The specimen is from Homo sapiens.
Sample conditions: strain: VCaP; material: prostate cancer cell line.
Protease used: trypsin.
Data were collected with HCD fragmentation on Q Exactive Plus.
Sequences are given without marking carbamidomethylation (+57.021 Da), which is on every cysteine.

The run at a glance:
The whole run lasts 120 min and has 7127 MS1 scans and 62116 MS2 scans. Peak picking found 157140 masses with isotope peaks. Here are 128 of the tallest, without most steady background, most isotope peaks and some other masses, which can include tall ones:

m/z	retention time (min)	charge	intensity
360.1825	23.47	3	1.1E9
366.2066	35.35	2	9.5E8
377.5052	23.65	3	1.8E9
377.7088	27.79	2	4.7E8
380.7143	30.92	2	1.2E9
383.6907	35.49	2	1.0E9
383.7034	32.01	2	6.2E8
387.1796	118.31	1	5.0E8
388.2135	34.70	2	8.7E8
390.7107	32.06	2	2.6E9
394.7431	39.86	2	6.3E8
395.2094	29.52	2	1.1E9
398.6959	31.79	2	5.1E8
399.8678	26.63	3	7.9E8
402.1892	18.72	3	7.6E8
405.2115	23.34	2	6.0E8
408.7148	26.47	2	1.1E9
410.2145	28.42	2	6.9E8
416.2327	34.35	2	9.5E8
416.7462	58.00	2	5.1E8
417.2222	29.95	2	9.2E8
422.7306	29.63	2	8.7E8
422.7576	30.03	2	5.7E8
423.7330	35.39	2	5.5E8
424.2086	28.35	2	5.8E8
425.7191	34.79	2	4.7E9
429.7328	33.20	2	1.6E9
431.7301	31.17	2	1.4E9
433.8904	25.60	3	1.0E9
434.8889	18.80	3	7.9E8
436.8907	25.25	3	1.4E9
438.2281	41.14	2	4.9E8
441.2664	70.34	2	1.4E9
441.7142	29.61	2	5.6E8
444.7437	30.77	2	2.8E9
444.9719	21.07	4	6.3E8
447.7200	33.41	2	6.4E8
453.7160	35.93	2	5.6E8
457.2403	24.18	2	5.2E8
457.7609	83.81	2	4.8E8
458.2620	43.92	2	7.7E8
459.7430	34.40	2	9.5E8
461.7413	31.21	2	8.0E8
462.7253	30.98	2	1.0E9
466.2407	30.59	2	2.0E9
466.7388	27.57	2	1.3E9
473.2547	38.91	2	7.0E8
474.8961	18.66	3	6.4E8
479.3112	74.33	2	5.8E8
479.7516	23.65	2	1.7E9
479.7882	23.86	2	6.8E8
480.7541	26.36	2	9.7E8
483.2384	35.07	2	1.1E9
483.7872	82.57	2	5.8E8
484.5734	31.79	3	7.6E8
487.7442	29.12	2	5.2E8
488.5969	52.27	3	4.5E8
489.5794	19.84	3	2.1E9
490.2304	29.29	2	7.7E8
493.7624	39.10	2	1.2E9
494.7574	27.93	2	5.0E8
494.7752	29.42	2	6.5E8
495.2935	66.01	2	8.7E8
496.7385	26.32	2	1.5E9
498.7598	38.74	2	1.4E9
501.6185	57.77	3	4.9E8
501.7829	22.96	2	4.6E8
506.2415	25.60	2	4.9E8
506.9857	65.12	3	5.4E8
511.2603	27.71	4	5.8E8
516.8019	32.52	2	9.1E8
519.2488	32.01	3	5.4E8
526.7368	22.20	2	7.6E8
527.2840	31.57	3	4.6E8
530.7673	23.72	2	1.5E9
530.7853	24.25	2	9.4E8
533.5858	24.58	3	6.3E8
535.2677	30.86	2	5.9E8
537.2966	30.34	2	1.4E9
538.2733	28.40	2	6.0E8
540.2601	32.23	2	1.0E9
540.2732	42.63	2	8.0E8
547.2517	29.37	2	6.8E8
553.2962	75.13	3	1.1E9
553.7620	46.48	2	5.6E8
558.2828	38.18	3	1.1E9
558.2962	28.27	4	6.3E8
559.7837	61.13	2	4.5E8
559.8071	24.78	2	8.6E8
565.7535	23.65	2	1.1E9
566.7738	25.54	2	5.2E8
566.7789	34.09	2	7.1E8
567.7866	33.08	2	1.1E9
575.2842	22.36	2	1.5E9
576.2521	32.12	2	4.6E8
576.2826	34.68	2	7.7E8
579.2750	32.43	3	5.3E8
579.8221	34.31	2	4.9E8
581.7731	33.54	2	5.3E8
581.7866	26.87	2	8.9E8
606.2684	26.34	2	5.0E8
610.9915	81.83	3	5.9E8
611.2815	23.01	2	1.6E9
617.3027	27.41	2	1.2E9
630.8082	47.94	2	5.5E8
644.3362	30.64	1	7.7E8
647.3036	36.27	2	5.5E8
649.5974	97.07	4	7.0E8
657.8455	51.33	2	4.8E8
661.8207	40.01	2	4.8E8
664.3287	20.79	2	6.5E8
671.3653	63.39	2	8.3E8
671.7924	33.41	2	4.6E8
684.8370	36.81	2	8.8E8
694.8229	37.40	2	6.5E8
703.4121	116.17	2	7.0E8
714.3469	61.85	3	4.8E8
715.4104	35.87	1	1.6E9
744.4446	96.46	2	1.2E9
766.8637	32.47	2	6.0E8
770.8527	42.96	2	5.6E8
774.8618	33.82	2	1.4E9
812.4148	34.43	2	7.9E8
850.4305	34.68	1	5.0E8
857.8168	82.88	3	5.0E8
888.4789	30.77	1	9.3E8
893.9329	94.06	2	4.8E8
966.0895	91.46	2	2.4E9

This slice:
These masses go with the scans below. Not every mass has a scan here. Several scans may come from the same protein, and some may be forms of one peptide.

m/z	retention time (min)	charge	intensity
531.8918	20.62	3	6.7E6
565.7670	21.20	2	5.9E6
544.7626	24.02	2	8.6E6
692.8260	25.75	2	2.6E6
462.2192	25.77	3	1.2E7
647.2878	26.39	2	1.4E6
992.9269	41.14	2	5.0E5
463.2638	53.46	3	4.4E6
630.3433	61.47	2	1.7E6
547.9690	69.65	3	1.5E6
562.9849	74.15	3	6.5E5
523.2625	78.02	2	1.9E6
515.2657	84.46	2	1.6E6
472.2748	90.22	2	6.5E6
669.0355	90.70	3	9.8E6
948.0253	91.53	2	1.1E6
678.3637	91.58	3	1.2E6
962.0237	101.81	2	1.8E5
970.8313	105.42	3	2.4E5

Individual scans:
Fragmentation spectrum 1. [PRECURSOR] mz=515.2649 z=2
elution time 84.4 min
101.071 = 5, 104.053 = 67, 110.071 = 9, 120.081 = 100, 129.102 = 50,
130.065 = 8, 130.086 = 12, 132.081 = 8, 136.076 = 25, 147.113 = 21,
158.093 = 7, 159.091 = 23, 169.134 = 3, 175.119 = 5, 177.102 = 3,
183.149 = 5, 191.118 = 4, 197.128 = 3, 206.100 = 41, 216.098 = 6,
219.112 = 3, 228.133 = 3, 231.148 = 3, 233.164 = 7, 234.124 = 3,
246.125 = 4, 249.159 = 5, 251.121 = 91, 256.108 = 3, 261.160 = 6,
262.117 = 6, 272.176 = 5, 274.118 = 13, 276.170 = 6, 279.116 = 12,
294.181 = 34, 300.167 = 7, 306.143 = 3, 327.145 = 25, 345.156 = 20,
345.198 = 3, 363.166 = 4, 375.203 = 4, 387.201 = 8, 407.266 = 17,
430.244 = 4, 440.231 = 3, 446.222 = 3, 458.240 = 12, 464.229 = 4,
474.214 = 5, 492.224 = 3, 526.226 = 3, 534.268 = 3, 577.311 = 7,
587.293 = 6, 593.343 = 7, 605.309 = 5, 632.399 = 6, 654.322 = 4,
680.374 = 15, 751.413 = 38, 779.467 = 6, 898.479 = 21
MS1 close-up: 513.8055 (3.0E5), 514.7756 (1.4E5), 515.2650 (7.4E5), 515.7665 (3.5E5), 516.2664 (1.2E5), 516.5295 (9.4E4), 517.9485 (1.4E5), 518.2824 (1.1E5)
Matched peaks: {"147.113": "y1", "294.181": "y2", "407.266": "y3", "593.343": "y4", "680.374": "y5", "751.413": "y6", "898.479": "y7", "279.116": "b2", "129.102": "y1-H2O", "130.086": "y1-NH3", "276.170": "y2-H2O", "251.121": "a2", "191.118": "int FA-CO", "219.112": "int FA", "233.164": "int LF-CO", "246.125": "int SW-CO", "256.108": "int SW-H2O", "261.160": "int LF", "272.176": "int WL-CO", "274.118": "int SW", "300.167": "int WL", "306.143": "int FAS", "327.145": "int ASW-H2O", "345.156": "int ASW", "387.201": "int SWL", "458.240": "int ASWL", "492.224": "int FASW", "534.268": "int SWLF", "104.053": "imm M", "120.081": "imm F", "159.091": "imm W"}
Candidates, best first:
* MFASWLFK 0.99
Source protein: Ral GTPase-activating protein subunit alpha-2 (RALGAPA2, Q2PPJ7)

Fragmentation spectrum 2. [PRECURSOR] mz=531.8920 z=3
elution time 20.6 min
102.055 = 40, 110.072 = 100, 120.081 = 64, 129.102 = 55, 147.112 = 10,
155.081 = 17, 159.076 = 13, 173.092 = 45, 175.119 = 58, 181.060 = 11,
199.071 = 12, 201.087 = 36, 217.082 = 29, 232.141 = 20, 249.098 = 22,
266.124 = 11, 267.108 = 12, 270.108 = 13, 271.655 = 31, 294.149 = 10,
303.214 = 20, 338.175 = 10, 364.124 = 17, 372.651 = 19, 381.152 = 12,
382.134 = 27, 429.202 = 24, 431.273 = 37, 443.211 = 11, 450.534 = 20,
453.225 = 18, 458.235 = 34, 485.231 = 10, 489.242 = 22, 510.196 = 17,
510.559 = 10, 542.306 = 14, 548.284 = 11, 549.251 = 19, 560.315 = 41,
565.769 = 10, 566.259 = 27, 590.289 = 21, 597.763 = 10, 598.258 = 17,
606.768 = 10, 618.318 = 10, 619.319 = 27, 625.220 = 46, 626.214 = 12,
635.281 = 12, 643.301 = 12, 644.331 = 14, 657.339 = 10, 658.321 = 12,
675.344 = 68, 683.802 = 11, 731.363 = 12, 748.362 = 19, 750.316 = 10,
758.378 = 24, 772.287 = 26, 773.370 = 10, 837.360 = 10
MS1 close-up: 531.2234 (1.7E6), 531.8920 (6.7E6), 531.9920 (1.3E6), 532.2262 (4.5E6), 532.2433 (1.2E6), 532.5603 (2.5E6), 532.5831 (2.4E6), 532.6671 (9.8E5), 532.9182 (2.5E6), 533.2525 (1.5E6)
Matched peaks: {"175.119": "y1", "303.214": "y2", "431.273": "y3", "560.315": "y4", "675.344": "y5", "338.175": "y5^2+", "485.231": "y7^2+", "606.768": "y9^2+", "450.534": "y10^3+", "382.134": "b3", "510.196": "b4", "625.220": "b5", "772.287": "b6", "542.306": "y4-H2O", "271.655": "y4-H2O^2+", "657.339": "y5-H2O", "658.321": "y5-NH3", "758.378": "y6-CH4SO", "453.225": "y7-CH4SO^2+", "597.763": "y9-H2O^2+", "598.258": "y9-NH3^2+", "364.124": "b3-H2O", "217.082": "a2", "510.559": "precursor-CH4SO^3+", "249.098": "int EH-H2O", "266.124": "int HQ", "267.108": "int EH", "381.152": "int HQD", "102.055": "imm E", "110.072": "imm H", "120.081": "imm F"}
Candidates, best first:
* DEHQDFM[+15.9949]DEQKR 0.99
Source protein: Small ribosomal subunit protein mS33 (MRPS33, Q9Y291)

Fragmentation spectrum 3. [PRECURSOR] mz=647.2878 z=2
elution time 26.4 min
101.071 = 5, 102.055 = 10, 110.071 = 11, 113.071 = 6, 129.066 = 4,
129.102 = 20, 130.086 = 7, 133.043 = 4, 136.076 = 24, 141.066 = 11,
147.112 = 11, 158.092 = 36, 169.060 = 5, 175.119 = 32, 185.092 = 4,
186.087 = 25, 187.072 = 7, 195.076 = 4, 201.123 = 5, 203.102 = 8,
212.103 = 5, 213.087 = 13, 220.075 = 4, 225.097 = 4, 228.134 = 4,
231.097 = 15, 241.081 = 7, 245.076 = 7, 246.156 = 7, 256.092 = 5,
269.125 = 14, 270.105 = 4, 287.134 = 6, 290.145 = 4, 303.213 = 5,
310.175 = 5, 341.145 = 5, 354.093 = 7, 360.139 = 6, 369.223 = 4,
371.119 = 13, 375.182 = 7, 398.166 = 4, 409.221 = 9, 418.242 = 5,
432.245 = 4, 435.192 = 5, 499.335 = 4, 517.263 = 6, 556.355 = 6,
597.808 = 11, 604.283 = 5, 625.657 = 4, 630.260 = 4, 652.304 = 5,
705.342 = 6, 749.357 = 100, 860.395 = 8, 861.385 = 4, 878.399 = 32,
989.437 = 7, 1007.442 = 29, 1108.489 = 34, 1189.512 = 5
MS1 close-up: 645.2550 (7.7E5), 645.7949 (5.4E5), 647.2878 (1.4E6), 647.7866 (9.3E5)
Matched peaks: {"175.119": "y1", "246.156": "y2", "409.221": "y3", "652.304": "y5", "749.357": "y6", "375.182": "y6^2+", "878.399": "y7", "1007.442": "y8", "1108.489": "y9", "186.087": "b2", "287.134": "b3", "860.395": "y7-H2O", "989.437": "y8-H2O", "169.060": "b2-NH3", "269.125": "b3-H2O", "270.105": "b3-NH3", "398.166": "b4-H2O", "158.092": "a2", "203.102": "int TE-CO", "212.103": "int PN", "213.087": "int TE-H2O", "231.097": "int TE", "341.145": "int EPN", "360.139": "int TEE", "102.055": "imm E", "136.076": "imm Y"}
Candidates, best first:
* NATEEPNEYAR 0.99
Source protein: Ral GTPase-activating protein subunit alpha-2 (RALGAPA2, Q2PPJ7)

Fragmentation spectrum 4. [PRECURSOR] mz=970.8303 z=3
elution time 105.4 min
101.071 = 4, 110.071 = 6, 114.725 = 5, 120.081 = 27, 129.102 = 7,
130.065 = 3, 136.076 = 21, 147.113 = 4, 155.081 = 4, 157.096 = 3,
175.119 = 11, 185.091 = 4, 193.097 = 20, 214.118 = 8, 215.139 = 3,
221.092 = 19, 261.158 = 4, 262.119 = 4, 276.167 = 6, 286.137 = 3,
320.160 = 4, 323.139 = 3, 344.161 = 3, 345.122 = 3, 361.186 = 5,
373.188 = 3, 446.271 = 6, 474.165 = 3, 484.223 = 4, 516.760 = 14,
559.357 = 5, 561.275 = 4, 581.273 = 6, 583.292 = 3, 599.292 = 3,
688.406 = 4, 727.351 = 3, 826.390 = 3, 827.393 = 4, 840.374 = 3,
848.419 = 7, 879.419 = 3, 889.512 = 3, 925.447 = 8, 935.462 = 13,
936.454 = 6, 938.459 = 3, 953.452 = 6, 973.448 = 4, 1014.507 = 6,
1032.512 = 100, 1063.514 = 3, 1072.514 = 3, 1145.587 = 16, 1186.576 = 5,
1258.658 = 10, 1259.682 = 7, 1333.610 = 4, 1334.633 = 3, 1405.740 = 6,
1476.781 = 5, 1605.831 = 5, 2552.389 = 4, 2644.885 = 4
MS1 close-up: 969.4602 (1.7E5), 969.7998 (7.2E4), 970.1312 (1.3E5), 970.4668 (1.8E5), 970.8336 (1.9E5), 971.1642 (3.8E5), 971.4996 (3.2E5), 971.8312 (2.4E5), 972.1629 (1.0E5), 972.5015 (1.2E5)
Matched peaks: {"175.119": "y1", "276.167": "y2", "446.271": "y4", "559.357": "y5", "688.406": "y6", "848.419": "y7", "935.462": "y8", "1032.512": "y9", "516.760": "y9^2+", "1145.587": "y10", "1258.658": "y11", "1405.740": "y12", "1476.781": "y13", "221.092": "b2", "320.160": "b3", "581.273": "b5", "1014.507": "y9-H2O", "193.097": "a2", "157.096": "int PS-CO", "185.091": "int PS", "214.118": "int VN", "261.158": "int FL", "262.119": "int NF", "345.122": "int PSC", "361.186": "int VNF", "474.165": "int PSCE", "101.071": "imm Q", "110.071": "imm H", "120.081": "imm F", "136.076": "imm Y"}
Candidates, best first:
* GYVNFVNEVFHQAFLLPSCEIAVTR 0.99
Source protein: Ral GTPase-activating protein subunit alpha-2 (RALGAPA2, Q2PPJ7)

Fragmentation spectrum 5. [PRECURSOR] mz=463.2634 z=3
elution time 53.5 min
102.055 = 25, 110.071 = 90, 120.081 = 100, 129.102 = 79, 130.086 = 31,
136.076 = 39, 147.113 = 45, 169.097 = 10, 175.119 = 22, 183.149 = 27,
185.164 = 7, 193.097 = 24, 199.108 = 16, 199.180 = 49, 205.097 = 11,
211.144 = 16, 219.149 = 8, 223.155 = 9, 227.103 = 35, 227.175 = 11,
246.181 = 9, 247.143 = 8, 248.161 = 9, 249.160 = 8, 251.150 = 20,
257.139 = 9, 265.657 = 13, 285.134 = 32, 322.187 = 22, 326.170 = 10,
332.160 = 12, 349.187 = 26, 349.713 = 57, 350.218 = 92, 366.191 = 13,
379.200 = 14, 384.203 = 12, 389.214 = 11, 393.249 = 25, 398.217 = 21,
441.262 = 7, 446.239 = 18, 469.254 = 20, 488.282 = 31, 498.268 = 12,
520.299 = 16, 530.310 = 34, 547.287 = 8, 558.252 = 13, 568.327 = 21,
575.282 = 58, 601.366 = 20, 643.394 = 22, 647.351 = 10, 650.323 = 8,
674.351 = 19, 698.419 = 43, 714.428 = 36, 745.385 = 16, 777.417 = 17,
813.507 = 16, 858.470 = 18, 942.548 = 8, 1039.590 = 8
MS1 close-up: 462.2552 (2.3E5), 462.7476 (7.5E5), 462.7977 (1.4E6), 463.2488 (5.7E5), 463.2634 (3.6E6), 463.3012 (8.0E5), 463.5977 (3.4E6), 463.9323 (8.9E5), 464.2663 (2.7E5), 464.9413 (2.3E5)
Matched peaks: {"147.113": "y1", "246.181": "y2", "393.249": "y3", "530.310": "y4", "265.657": "y4^2+", "643.394": "y5", "714.428": "y6", "942.548": "y8", "1039.590": "y9", "520.299": "y9^2+", "349.187": "b3", "446.239": "b4", "575.282": "b5", "674.351": "b6", "745.385": "b7", "858.470": "b8", "498.268": "b9^2+", "129.102": "y1-H2O", "130.086": "y1-NH3", "169.097": "b2-NH3", "332.160": "b3-NH3", "558.252": "b5-NH3", "547.287": "a5", "199.108": "int PE-CO", "219.149": "int FV-CO", "223.155": "int LH-CO", "227.103": "int PE", "247.143": "int FV", "251.150": "int LH", "257.139": "int HF-CO", "285.134": "int HF", "322.187": "int ALH", "326.170": "int PEV", "384.203": "int HFV", "398.217": "int LHF", "469.254": "int ALHF", "647.351": "int PEVALH", "102.055": "imm E", "110.071": "imm H", "120.081": "imm F", "136.076": "imm Y"}
Candidates, best first:
* KGYPEVALHFVK 0.99
Source protein: Coatomer subunit alpha (COPA, P53621)

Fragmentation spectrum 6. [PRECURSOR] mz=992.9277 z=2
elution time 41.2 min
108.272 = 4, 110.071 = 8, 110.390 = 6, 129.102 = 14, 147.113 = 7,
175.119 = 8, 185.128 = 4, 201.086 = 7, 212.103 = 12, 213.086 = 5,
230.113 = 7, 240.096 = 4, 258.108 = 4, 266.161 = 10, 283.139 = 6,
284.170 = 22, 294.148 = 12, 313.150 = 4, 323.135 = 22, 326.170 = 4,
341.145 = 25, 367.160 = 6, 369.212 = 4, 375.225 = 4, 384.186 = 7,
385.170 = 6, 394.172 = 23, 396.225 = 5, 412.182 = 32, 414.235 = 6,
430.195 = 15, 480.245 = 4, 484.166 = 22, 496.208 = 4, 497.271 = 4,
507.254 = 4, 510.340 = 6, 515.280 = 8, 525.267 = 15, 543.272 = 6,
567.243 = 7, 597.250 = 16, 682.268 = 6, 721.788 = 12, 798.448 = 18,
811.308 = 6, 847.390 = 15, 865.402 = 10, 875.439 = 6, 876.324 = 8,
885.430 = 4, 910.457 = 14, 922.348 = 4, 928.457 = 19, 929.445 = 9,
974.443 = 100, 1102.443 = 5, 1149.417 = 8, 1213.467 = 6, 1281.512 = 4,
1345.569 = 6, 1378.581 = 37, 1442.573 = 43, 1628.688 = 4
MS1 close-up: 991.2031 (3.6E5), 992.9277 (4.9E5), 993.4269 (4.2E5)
Matched peaks: {"147.113": "y1", "294.148": "y2", "496.208": "y4", "567.243": "y5", "682.268": "y6", "811.308": "y7", "1102.443": "y9", "1442.573": "y12", "721.788": "y12^2+", "201.086": "b2", "258.108": "b3", "430.195": "b5", "543.272": "b6", "129.102": "y1-H2O", "922.348": "y8-NH3", "1213.467": "y10-NH3", "1281.512": "y11-CH4SO", "1378.581": "y12-CH4SO", "240.096": "b3-H2O", "341.145": "b4-H2O", "412.182": "b5-H2O", "525.267": "b6-H2O", "865.402": "b9-H2O", "230.113": "a3", "515.280": "a6", "326.170": "int LPD"}
Candidates, best first:
* EAGTALPDQYQEDASDM[+15.9949]K 0.99
Source protein: Suppressor of IKBKE 1 (SIKE1, Q9BRV8)

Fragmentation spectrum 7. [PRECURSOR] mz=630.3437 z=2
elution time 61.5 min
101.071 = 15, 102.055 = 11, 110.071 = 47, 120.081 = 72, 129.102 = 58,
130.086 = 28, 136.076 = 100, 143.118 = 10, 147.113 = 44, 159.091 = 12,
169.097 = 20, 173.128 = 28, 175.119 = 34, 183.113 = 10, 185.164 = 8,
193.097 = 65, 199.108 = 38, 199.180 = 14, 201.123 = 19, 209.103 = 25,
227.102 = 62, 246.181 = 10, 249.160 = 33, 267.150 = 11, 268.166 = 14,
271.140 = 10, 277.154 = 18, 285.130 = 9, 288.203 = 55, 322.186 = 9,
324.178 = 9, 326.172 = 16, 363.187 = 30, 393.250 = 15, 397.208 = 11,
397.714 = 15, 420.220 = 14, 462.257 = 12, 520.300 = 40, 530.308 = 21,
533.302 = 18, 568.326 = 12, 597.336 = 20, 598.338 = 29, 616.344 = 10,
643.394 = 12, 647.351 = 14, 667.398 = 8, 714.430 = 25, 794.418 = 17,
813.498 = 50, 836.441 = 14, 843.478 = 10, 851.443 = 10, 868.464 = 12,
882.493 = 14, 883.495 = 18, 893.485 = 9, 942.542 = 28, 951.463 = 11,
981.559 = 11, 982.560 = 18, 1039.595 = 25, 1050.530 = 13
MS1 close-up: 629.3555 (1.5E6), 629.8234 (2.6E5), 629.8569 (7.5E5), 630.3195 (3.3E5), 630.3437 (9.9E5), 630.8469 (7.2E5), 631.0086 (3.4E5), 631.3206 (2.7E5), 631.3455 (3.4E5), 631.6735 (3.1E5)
Compared with scan 5, the neutral mass is about 128.10 Da lighter. Shared peaks include scan 5's y2, y3, y4, y5, y6, y8, y9 and y9^2+.
Matched peaks: {"147.113": "y1", "246.181": "y2", "393.250": "y3", "530.308": "y4", "643.394": "y5", "714.430": "y6", "813.498": "y7", "942.542": "y8", "1039.595": "y9", "520.300": "y9^2+", "129.102": "y1-H2O", "130.086": "y1-NH3", "193.097": "a2", "322.186": "int ALH", "326.172": "int PEV", "397.208": "int PEVA", "647.351": "int PEVALH", "102.055": "imm E", "110.071": "imm H", "120.081": "imm F", "136.076": "imm Y"}
Candidates, best first:
* GYPEVALHFVK 0.99
Source protein: Coatomer subunit alpha (COPA, P53621)

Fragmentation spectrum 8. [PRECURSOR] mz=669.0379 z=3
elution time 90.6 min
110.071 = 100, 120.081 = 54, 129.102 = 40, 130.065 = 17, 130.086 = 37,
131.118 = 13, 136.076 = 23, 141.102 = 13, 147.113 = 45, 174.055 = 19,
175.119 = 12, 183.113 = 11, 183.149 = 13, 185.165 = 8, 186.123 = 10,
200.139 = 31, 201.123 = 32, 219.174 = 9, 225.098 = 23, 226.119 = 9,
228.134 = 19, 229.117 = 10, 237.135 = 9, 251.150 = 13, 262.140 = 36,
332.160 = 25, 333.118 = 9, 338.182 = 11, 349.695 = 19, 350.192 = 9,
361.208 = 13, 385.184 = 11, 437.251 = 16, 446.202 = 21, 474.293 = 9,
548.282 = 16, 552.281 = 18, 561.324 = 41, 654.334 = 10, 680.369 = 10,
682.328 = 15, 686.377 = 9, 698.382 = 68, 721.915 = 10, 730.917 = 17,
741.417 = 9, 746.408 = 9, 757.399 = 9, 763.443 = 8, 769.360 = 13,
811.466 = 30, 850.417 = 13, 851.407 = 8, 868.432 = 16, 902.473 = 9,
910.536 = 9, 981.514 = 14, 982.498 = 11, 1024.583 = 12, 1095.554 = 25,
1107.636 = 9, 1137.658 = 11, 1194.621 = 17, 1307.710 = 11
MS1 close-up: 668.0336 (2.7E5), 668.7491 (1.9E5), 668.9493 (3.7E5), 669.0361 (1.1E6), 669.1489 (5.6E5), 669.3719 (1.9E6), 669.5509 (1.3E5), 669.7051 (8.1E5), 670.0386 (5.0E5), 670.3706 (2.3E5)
Matched peaks: {"147.113": "y1", "746.408": "y8", "1307.710": "y13", "698.382": "b6", "349.695": "b6^2+", "902.473": "b8", "129.102": "y1-H2O", "130.086": "y1-NH3", "186.123": "y2-H2O", "680.369": "b6-H2O", "981.514": "b9-H2O", "982.498": "b9-NH3", "120.081": "imm F"}
Candidates, best first:
* KPEVPFFGPLFDGAIVSGK 0.60
* something unlisted 0.40
Source protein: Ral GTPase-activating protein subunit alpha-2 (RALGAPA2, Q2PPJ7), if the peptide is right

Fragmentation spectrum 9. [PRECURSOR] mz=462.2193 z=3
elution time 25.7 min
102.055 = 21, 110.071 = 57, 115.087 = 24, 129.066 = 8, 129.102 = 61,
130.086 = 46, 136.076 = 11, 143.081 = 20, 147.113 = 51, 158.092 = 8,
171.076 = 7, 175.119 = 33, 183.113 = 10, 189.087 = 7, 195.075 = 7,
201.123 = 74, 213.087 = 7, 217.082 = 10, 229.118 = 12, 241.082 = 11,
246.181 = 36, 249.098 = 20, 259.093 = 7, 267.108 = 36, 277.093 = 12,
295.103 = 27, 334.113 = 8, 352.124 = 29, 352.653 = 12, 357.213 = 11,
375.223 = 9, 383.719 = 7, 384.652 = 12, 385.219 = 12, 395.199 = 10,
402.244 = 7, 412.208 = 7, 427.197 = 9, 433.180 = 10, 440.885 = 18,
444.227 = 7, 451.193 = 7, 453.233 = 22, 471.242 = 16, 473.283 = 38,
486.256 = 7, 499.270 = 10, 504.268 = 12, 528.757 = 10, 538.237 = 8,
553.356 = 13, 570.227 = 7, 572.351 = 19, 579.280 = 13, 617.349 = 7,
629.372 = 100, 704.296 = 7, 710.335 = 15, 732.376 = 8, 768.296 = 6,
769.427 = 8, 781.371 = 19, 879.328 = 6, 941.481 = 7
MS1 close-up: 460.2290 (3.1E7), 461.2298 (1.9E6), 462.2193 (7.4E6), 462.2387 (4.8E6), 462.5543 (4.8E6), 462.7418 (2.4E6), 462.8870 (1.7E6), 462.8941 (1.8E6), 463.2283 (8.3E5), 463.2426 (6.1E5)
Matched peaks: {"147.113": "y1", "246.181": "y2", "375.223": "y3", "504.268": "y4", "617.349": "y5", "732.376": "y6", "499.270": "y8^2+", "241.082": "b2", "768.296": "b6", "384.652": "b6^2+", "129.102": "y1-H2O", "130.086": "y1-NH3", "357.213": "y3-H2O", "486.256": "y4-H2O", "704.296": "b6-CH4SO", "213.087": "a2", "440.885": "precursor-CH4SO^3+", "471.242": "int LEEV", "102.055": "imm E", "110.071": "imm H"}
Candidates, best first:
* [-17.0265]-QEM[+15.9949]HKDLEEVK 0.99
Source protein: Apolipoprotein A-I (APOA1, P15497, Bos taurus), a common contaminant

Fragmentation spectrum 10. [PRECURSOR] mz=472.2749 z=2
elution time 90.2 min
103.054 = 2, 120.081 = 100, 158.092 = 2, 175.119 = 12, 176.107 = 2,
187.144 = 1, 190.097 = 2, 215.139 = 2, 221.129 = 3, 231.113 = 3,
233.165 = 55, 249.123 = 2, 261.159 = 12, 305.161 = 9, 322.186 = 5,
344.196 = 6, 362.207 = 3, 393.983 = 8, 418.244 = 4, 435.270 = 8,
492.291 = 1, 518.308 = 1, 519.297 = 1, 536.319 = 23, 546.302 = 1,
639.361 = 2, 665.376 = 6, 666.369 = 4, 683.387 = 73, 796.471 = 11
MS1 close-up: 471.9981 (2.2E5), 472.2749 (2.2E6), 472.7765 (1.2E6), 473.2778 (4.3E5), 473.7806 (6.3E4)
Matched peaks: {"175.119": "y1", "322.186": "y2", "435.270": "y3", "536.319": "y4", "683.387": "y5", "796.471": "y6", "261.159": "b2", "158.092": "y1-NH3", "305.161": "y2-NH3", "418.244": "y3-NH3", "518.308": "y4-H2O", "519.297": "y4-NH3", "665.376": "y5-H2O", "233.165": "a2", "187.144": "int TL-CO", "215.139": "int TL", "221.129": "int FT-CO", "231.113": "int FT-H2O", "249.123": "int FT", "344.196": "int LFT-H2O", "362.207": "int LFT", "120.081": "imm F"}
Candidates, best first:
* FLFTLFR 0.99
Source protein: Ral GTPase-activating protein subunit alpha-2 (RALGAPA2, Q2PPJ7)

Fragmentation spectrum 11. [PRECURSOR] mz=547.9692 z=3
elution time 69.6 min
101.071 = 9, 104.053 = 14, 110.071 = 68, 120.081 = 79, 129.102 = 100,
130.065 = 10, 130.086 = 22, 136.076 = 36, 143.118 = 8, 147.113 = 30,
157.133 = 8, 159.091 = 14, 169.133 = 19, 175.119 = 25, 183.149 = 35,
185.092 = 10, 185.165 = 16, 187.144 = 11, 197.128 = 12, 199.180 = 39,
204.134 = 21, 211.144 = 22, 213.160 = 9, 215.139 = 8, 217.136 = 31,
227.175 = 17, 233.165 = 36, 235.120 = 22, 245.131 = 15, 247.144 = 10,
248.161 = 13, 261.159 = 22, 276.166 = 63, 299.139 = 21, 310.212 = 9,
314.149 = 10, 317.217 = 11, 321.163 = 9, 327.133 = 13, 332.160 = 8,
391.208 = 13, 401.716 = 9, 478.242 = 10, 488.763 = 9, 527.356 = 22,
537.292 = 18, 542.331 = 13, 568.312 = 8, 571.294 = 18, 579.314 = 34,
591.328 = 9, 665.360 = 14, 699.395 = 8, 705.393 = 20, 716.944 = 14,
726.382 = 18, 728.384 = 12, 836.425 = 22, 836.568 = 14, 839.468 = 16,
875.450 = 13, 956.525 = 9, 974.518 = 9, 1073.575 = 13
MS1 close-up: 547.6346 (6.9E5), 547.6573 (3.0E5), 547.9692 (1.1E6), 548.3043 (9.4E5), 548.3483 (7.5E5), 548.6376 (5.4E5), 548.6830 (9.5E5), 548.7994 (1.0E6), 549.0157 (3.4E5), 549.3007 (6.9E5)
Matched peaks: {"147.113": "y1", "248.161": "y2", "579.314": "y5", "726.382": "y6", "839.468": "y7", "488.763": "y8^2+", "1073.575": "y9", "537.292": "y9^2+", "568.312": "b4", "665.360": "b5", "401.716": "b6^2+", "129.102": "y1-H2O", "130.086": "y1-NH3", "314.149": "int FPS-H2O", "332.160": "int FPS", "110.071": "imm H", "120.081": "imm F", "136.076": "imm Y"}
Candidates, best first:
* KYYLPHLFPSFTK via the M+1 peak 0.99
Source protein: Ral GTPase-activating protein subunit alpha-2 (RALGAPA2, Q2PPJ7)

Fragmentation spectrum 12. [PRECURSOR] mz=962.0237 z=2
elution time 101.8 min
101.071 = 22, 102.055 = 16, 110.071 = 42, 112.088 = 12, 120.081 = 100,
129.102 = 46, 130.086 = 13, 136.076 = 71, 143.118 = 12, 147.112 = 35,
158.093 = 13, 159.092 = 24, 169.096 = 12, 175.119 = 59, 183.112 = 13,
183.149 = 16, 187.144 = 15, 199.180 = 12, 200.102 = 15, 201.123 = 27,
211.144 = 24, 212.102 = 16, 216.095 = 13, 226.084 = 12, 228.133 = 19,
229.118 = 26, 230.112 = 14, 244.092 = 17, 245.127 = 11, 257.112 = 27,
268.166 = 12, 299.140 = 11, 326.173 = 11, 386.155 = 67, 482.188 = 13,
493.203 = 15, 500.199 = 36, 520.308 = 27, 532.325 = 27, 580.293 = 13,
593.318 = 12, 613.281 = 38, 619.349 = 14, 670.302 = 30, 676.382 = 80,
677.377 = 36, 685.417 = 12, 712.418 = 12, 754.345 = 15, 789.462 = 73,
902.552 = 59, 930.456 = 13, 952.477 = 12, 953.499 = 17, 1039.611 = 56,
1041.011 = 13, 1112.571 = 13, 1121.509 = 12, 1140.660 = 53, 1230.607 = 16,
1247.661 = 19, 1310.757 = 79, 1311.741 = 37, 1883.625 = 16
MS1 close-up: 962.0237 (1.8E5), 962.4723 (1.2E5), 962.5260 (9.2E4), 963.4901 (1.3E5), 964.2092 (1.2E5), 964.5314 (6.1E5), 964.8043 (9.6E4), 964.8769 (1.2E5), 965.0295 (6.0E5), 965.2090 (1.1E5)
Matched peaks: {"175.119": "y1", "532.325": "y4", "619.349": "y5", "676.382": "y6", "789.462": "y7", "902.552": "y8", "1039.611": "y9", "520.308": "y9^2+", "1140.660": "y10", "1310.757": "y12", "712.418": "y13^2+", "257.112": "b2", "386.155": "b3", "500.199": "b4", "613.281": "b5", "670.302": "b6", "1247.661": "b11", "158.093": "y1-NH3", "482.188": "b4-H2O", "229.118": "a2", "953.499": "precursor-NH3^2+", "226.084": "int EN-H2O", "228.133": "int NL", "244.092": "int EN", "245.127": "int PF", "102.055": "imm E", "110.071": "imm H", "112.088": "imm R-NH3", "120.081": "imm F"}
Candidates, best first:
* [+27.9949]-DLENLGLTHLIGSPFLR 0.85
* something unlisted 0.15
Source protein: Nucleolar protein 10 (NOL10, Q9BSC4)

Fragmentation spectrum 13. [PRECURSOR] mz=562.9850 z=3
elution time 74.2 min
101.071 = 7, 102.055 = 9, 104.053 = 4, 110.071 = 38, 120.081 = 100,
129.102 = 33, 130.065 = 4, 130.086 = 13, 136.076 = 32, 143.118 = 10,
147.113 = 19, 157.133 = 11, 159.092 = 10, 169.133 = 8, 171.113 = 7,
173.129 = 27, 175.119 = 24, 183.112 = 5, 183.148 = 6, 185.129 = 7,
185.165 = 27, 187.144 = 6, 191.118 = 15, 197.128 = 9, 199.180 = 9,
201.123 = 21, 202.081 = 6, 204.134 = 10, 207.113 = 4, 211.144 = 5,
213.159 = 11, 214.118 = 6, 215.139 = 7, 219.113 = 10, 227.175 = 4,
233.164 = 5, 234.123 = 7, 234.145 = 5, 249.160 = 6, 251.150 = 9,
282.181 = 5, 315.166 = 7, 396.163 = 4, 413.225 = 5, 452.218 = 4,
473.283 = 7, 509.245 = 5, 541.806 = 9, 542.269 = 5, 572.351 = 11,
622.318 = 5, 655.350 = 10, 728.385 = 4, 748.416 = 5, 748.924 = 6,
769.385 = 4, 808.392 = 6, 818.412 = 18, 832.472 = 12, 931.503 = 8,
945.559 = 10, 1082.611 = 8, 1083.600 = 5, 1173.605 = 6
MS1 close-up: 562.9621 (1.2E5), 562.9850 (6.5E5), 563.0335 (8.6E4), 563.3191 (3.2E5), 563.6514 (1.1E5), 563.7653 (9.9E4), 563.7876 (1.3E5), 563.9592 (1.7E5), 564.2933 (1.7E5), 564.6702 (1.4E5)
Matched peaks: {"175.119": "y1", "413.225": "y3", "207.113": "y3^2+", "542.269": "y4", "655.350": "y5", "818.412": "y6", "931.503": "y7", "1173.605": "y9", "213.159": "b2", "728.385": "y12-NH3^2+", "282.181": "b3-H2O", "185.165": "a2", "101.071": "imm Q", "102.055": "imm E", "110.071": "imm H", "136.076": "imm Y"}
Candidates, best first:
* VLSIVNQLYLETHR via the M+2 peak 0.98
Source protein: Ras and Rab interactor-like protein (RINL, Q6ZS11)

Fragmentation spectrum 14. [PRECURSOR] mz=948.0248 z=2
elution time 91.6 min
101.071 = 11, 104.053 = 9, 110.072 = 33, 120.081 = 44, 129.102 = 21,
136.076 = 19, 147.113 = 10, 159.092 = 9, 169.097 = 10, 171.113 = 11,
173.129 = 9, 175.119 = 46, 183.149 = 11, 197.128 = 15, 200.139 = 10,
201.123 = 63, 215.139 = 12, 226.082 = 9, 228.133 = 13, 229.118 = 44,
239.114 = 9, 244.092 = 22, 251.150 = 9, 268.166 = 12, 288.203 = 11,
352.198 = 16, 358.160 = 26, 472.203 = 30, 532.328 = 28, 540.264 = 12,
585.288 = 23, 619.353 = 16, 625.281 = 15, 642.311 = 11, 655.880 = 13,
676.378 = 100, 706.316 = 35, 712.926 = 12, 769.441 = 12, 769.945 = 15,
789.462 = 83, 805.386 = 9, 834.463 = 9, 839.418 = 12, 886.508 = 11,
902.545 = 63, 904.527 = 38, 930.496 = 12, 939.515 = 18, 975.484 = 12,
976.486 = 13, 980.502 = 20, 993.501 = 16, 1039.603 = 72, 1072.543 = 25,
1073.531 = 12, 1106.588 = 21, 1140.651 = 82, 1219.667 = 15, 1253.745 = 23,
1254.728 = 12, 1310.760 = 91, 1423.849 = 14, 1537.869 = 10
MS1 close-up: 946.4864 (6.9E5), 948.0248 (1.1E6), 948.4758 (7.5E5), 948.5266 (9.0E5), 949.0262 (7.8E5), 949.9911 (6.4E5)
Compared with scan 12, the neutral mass is about 28.00 Da lighter. Shared peaks include that scan's y4, y5, y6, y7, y8, y9, y10 and y12. Moved by the same mass: that scan's b2 to 229.118, b3 to 358.160, b4 to 472.203, b5 to 585.288, b6 to 642.311.
Matched peaks: {"175.119": "y1", "288.203": "y2", "532.328": "y4", "619.353": "y5", "676.378": "y6", "789.462": "y7", "902.545": "y8", "1039.603": "y9", "1140.651": "y10", "1253.745": "y11", "1310.760": "y12", "655.880": "y12^2+", "1423.849": "y13", "1537.869": "y14", "769.441": "y14^2+", "229.118": "b2", "358.160": "b3", "472.203": "b4", "585.288": "b5", "642.311": "b6", "993.501": "b9", "1106.588": "b10", "1219.667": "b11", "625.281": "b6-NH3", "839.418": "b8-NH3", "975.484": "b9-H2O", "201.123": "a2", "939.515": "precursor-NH3^2+", "171.113": "int LG", "197.128": "int LT-H2O", "200.139": "int NL-CO", "215.139": "int LT", "226.082": "int EN-H2O", "228.133": "int NL", "239.114": "int TH", "244.092": "int EN", "251.150": "int HL", "352.198": "int LTH", "110.072": "imm H", "120.081": "imm F", "769.945": "y14^2+ iso1", "976.486": "b9-H2O iso1"}
Candidates, best first:
* DLENLGLTHLIGSPFLR 0.99
Source protein: Nucleolar protein 10 (NOL10, Q9BSC4)

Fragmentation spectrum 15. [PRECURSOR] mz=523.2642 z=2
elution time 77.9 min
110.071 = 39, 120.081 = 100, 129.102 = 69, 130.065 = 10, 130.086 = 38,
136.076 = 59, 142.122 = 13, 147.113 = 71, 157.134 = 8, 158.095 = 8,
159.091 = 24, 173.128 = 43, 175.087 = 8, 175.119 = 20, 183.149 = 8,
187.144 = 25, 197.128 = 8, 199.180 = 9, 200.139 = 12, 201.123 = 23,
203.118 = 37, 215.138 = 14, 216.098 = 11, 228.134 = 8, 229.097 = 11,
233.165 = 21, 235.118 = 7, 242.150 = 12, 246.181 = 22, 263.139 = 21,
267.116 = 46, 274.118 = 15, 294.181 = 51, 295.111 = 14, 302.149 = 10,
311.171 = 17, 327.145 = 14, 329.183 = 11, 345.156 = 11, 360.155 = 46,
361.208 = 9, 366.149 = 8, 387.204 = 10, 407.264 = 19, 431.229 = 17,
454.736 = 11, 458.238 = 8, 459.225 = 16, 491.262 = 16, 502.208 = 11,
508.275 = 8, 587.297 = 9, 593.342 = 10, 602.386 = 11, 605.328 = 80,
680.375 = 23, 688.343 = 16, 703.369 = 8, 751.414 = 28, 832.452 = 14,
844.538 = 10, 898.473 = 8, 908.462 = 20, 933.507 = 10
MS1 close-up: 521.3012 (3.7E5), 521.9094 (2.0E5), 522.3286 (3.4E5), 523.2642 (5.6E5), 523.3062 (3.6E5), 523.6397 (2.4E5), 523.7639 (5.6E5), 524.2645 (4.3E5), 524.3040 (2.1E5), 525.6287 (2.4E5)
Compared with scan 1, this peptide measures about 16.00 Da heavier. Shared peaks include scan 1's y1, y2, y3, y4, y5, y6 and y7. Moved by the same mass: scan 1's b2 to 295.111.
Matched peaks: {"147.113": "y1", "294.181": "y2", "407.264": "y3", "593.342": "y4", "680.375": "y5", "751.414": "y6", "898.473": "y7", "295.111": "b2", "366.149": "b3", "129.102": "y1-H2O", "130.086": "y1-NH3", "302.149": "b3-CH4SO", "688.343": "b6-CH4SO", "267.116": "a2", "491.262": "precursor-CH4SO^2+", "327.145": "int ASW-H2O", "345.156": "int ASW", "387.204": "int SWL", "458.238": "int ASWL", "120.081": "imm F", "159.091": "imm W"}
Candidates, best first:
* M[+15.9949]FASWLFK 0.99
Source protein: Ral GTPase-activating protein subunit alpha-2 (RALGAPA2, Q2PPJ7)

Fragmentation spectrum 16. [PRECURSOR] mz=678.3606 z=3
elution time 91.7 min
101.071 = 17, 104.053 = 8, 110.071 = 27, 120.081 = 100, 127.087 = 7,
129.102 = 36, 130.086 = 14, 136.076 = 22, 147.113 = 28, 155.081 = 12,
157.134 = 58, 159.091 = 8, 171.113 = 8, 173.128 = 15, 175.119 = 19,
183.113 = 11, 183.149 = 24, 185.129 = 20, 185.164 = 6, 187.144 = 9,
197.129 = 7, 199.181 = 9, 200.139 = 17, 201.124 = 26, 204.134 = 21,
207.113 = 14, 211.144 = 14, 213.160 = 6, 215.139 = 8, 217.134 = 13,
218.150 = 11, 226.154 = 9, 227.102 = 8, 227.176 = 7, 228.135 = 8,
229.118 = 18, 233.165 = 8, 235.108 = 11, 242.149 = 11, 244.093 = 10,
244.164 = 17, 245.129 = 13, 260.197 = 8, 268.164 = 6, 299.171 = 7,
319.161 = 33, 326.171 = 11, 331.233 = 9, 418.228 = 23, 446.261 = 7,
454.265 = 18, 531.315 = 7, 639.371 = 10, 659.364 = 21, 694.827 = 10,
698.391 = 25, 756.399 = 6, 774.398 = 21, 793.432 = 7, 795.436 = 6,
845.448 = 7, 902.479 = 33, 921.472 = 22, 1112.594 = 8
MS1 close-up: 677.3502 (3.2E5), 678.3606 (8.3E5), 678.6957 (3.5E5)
Matched peaks: {"147.113": "y1", "204.134": "y2", "319.161": "y3", "418.228": "y4", "531.315": "y5", "659.364": "y7", "774.398": "y8", "921.472": "y9", "226.154": "b2", "454.265": "b4", "698.391": "b6", "845.448": "b7", "902.479": "b8", "1112.594": "b10", "129.102": "y1-H2O", "130.086": "y1-NH3", "756.399": "y8-H2O", "242.149": "int GAI", "244.093": "int DGA", "268.164": "int GPL", "326.171": "int PEV", "120.081": "imm F"}
Candidates, best first:
* KPEVPFFGPLFDGAIVS[+27.9949]GK 0.90
Source protein: Ral GTPase-activating protein subunit alpha-2 (RALGAPA2, Q2PPJ7)

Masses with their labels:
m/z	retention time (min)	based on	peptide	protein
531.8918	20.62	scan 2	DEHQDFM[+15.9949]DEQKR	MRPS33
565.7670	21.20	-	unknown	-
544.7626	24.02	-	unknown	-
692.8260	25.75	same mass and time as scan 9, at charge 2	[-17.0265]-QEM[+15.9949]HKDLEEVK	APOA1 of Bos taurus, a contaminant
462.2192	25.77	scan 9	[-17.0265]-QEM[+15.9949]HKDLEEVK	APOA1 of Bos taurus, a contaminant
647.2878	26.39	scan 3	NATEEPNEYAR	RALGAPA2
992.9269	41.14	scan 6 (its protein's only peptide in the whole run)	EAGTALPDQYQEDASDM[+15.9949]K	SIKE1 (rests on one peptide)
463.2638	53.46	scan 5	KGYPEVALHFVK	COPA
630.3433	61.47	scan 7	GYPEVALHFVK	COPA
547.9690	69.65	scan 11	KYYLPHLFPSFTK via the M+1 peak	RALGAPA2
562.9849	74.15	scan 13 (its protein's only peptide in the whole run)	VLSIVNQLYLETHR via the M+2 peak	RINL (rests on one peptide)
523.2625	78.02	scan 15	M[+15.9949]FASWLFK	RALGAPA2
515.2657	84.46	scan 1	MFASWLFK	RALGAPA2
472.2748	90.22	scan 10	FLFTLFR	RALGAPA2
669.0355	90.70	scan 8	KPEVPFFGPLFDGAIVSGK (uncertain)	RALGAPA2, if the peptide is right
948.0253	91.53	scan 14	DLENLGLTHLIGSPFLR	NOL10
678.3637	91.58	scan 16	KPEVPFFGPLFDGAIVS[+27.9949]GK	RALGAPA2
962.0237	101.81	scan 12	[+27.9949]-DLENLGLTHLIGSPFLR	NOL10
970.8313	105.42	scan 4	GYVNFVNEVFHQAFLLPSCEIAVTR	RALGAPA2

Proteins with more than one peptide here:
- Scans 1, 3, 4, 10, 11, 15 and 16: 6 peptides of Ral GTPase-activating protein subunit alpha-2 (RALGAPA2, Q2PPJ7). These scans cover residues 240-259, 400-424, 993-1000, 1148-1158 and 1787-1805 of its 1873 residues. Scan 8 may belong here too.
- Scans 5 and 7: 2 peptides of Coatomer subunit alpha (COPA, P53621). These scans cover residues 632-643 of its 1224 residues.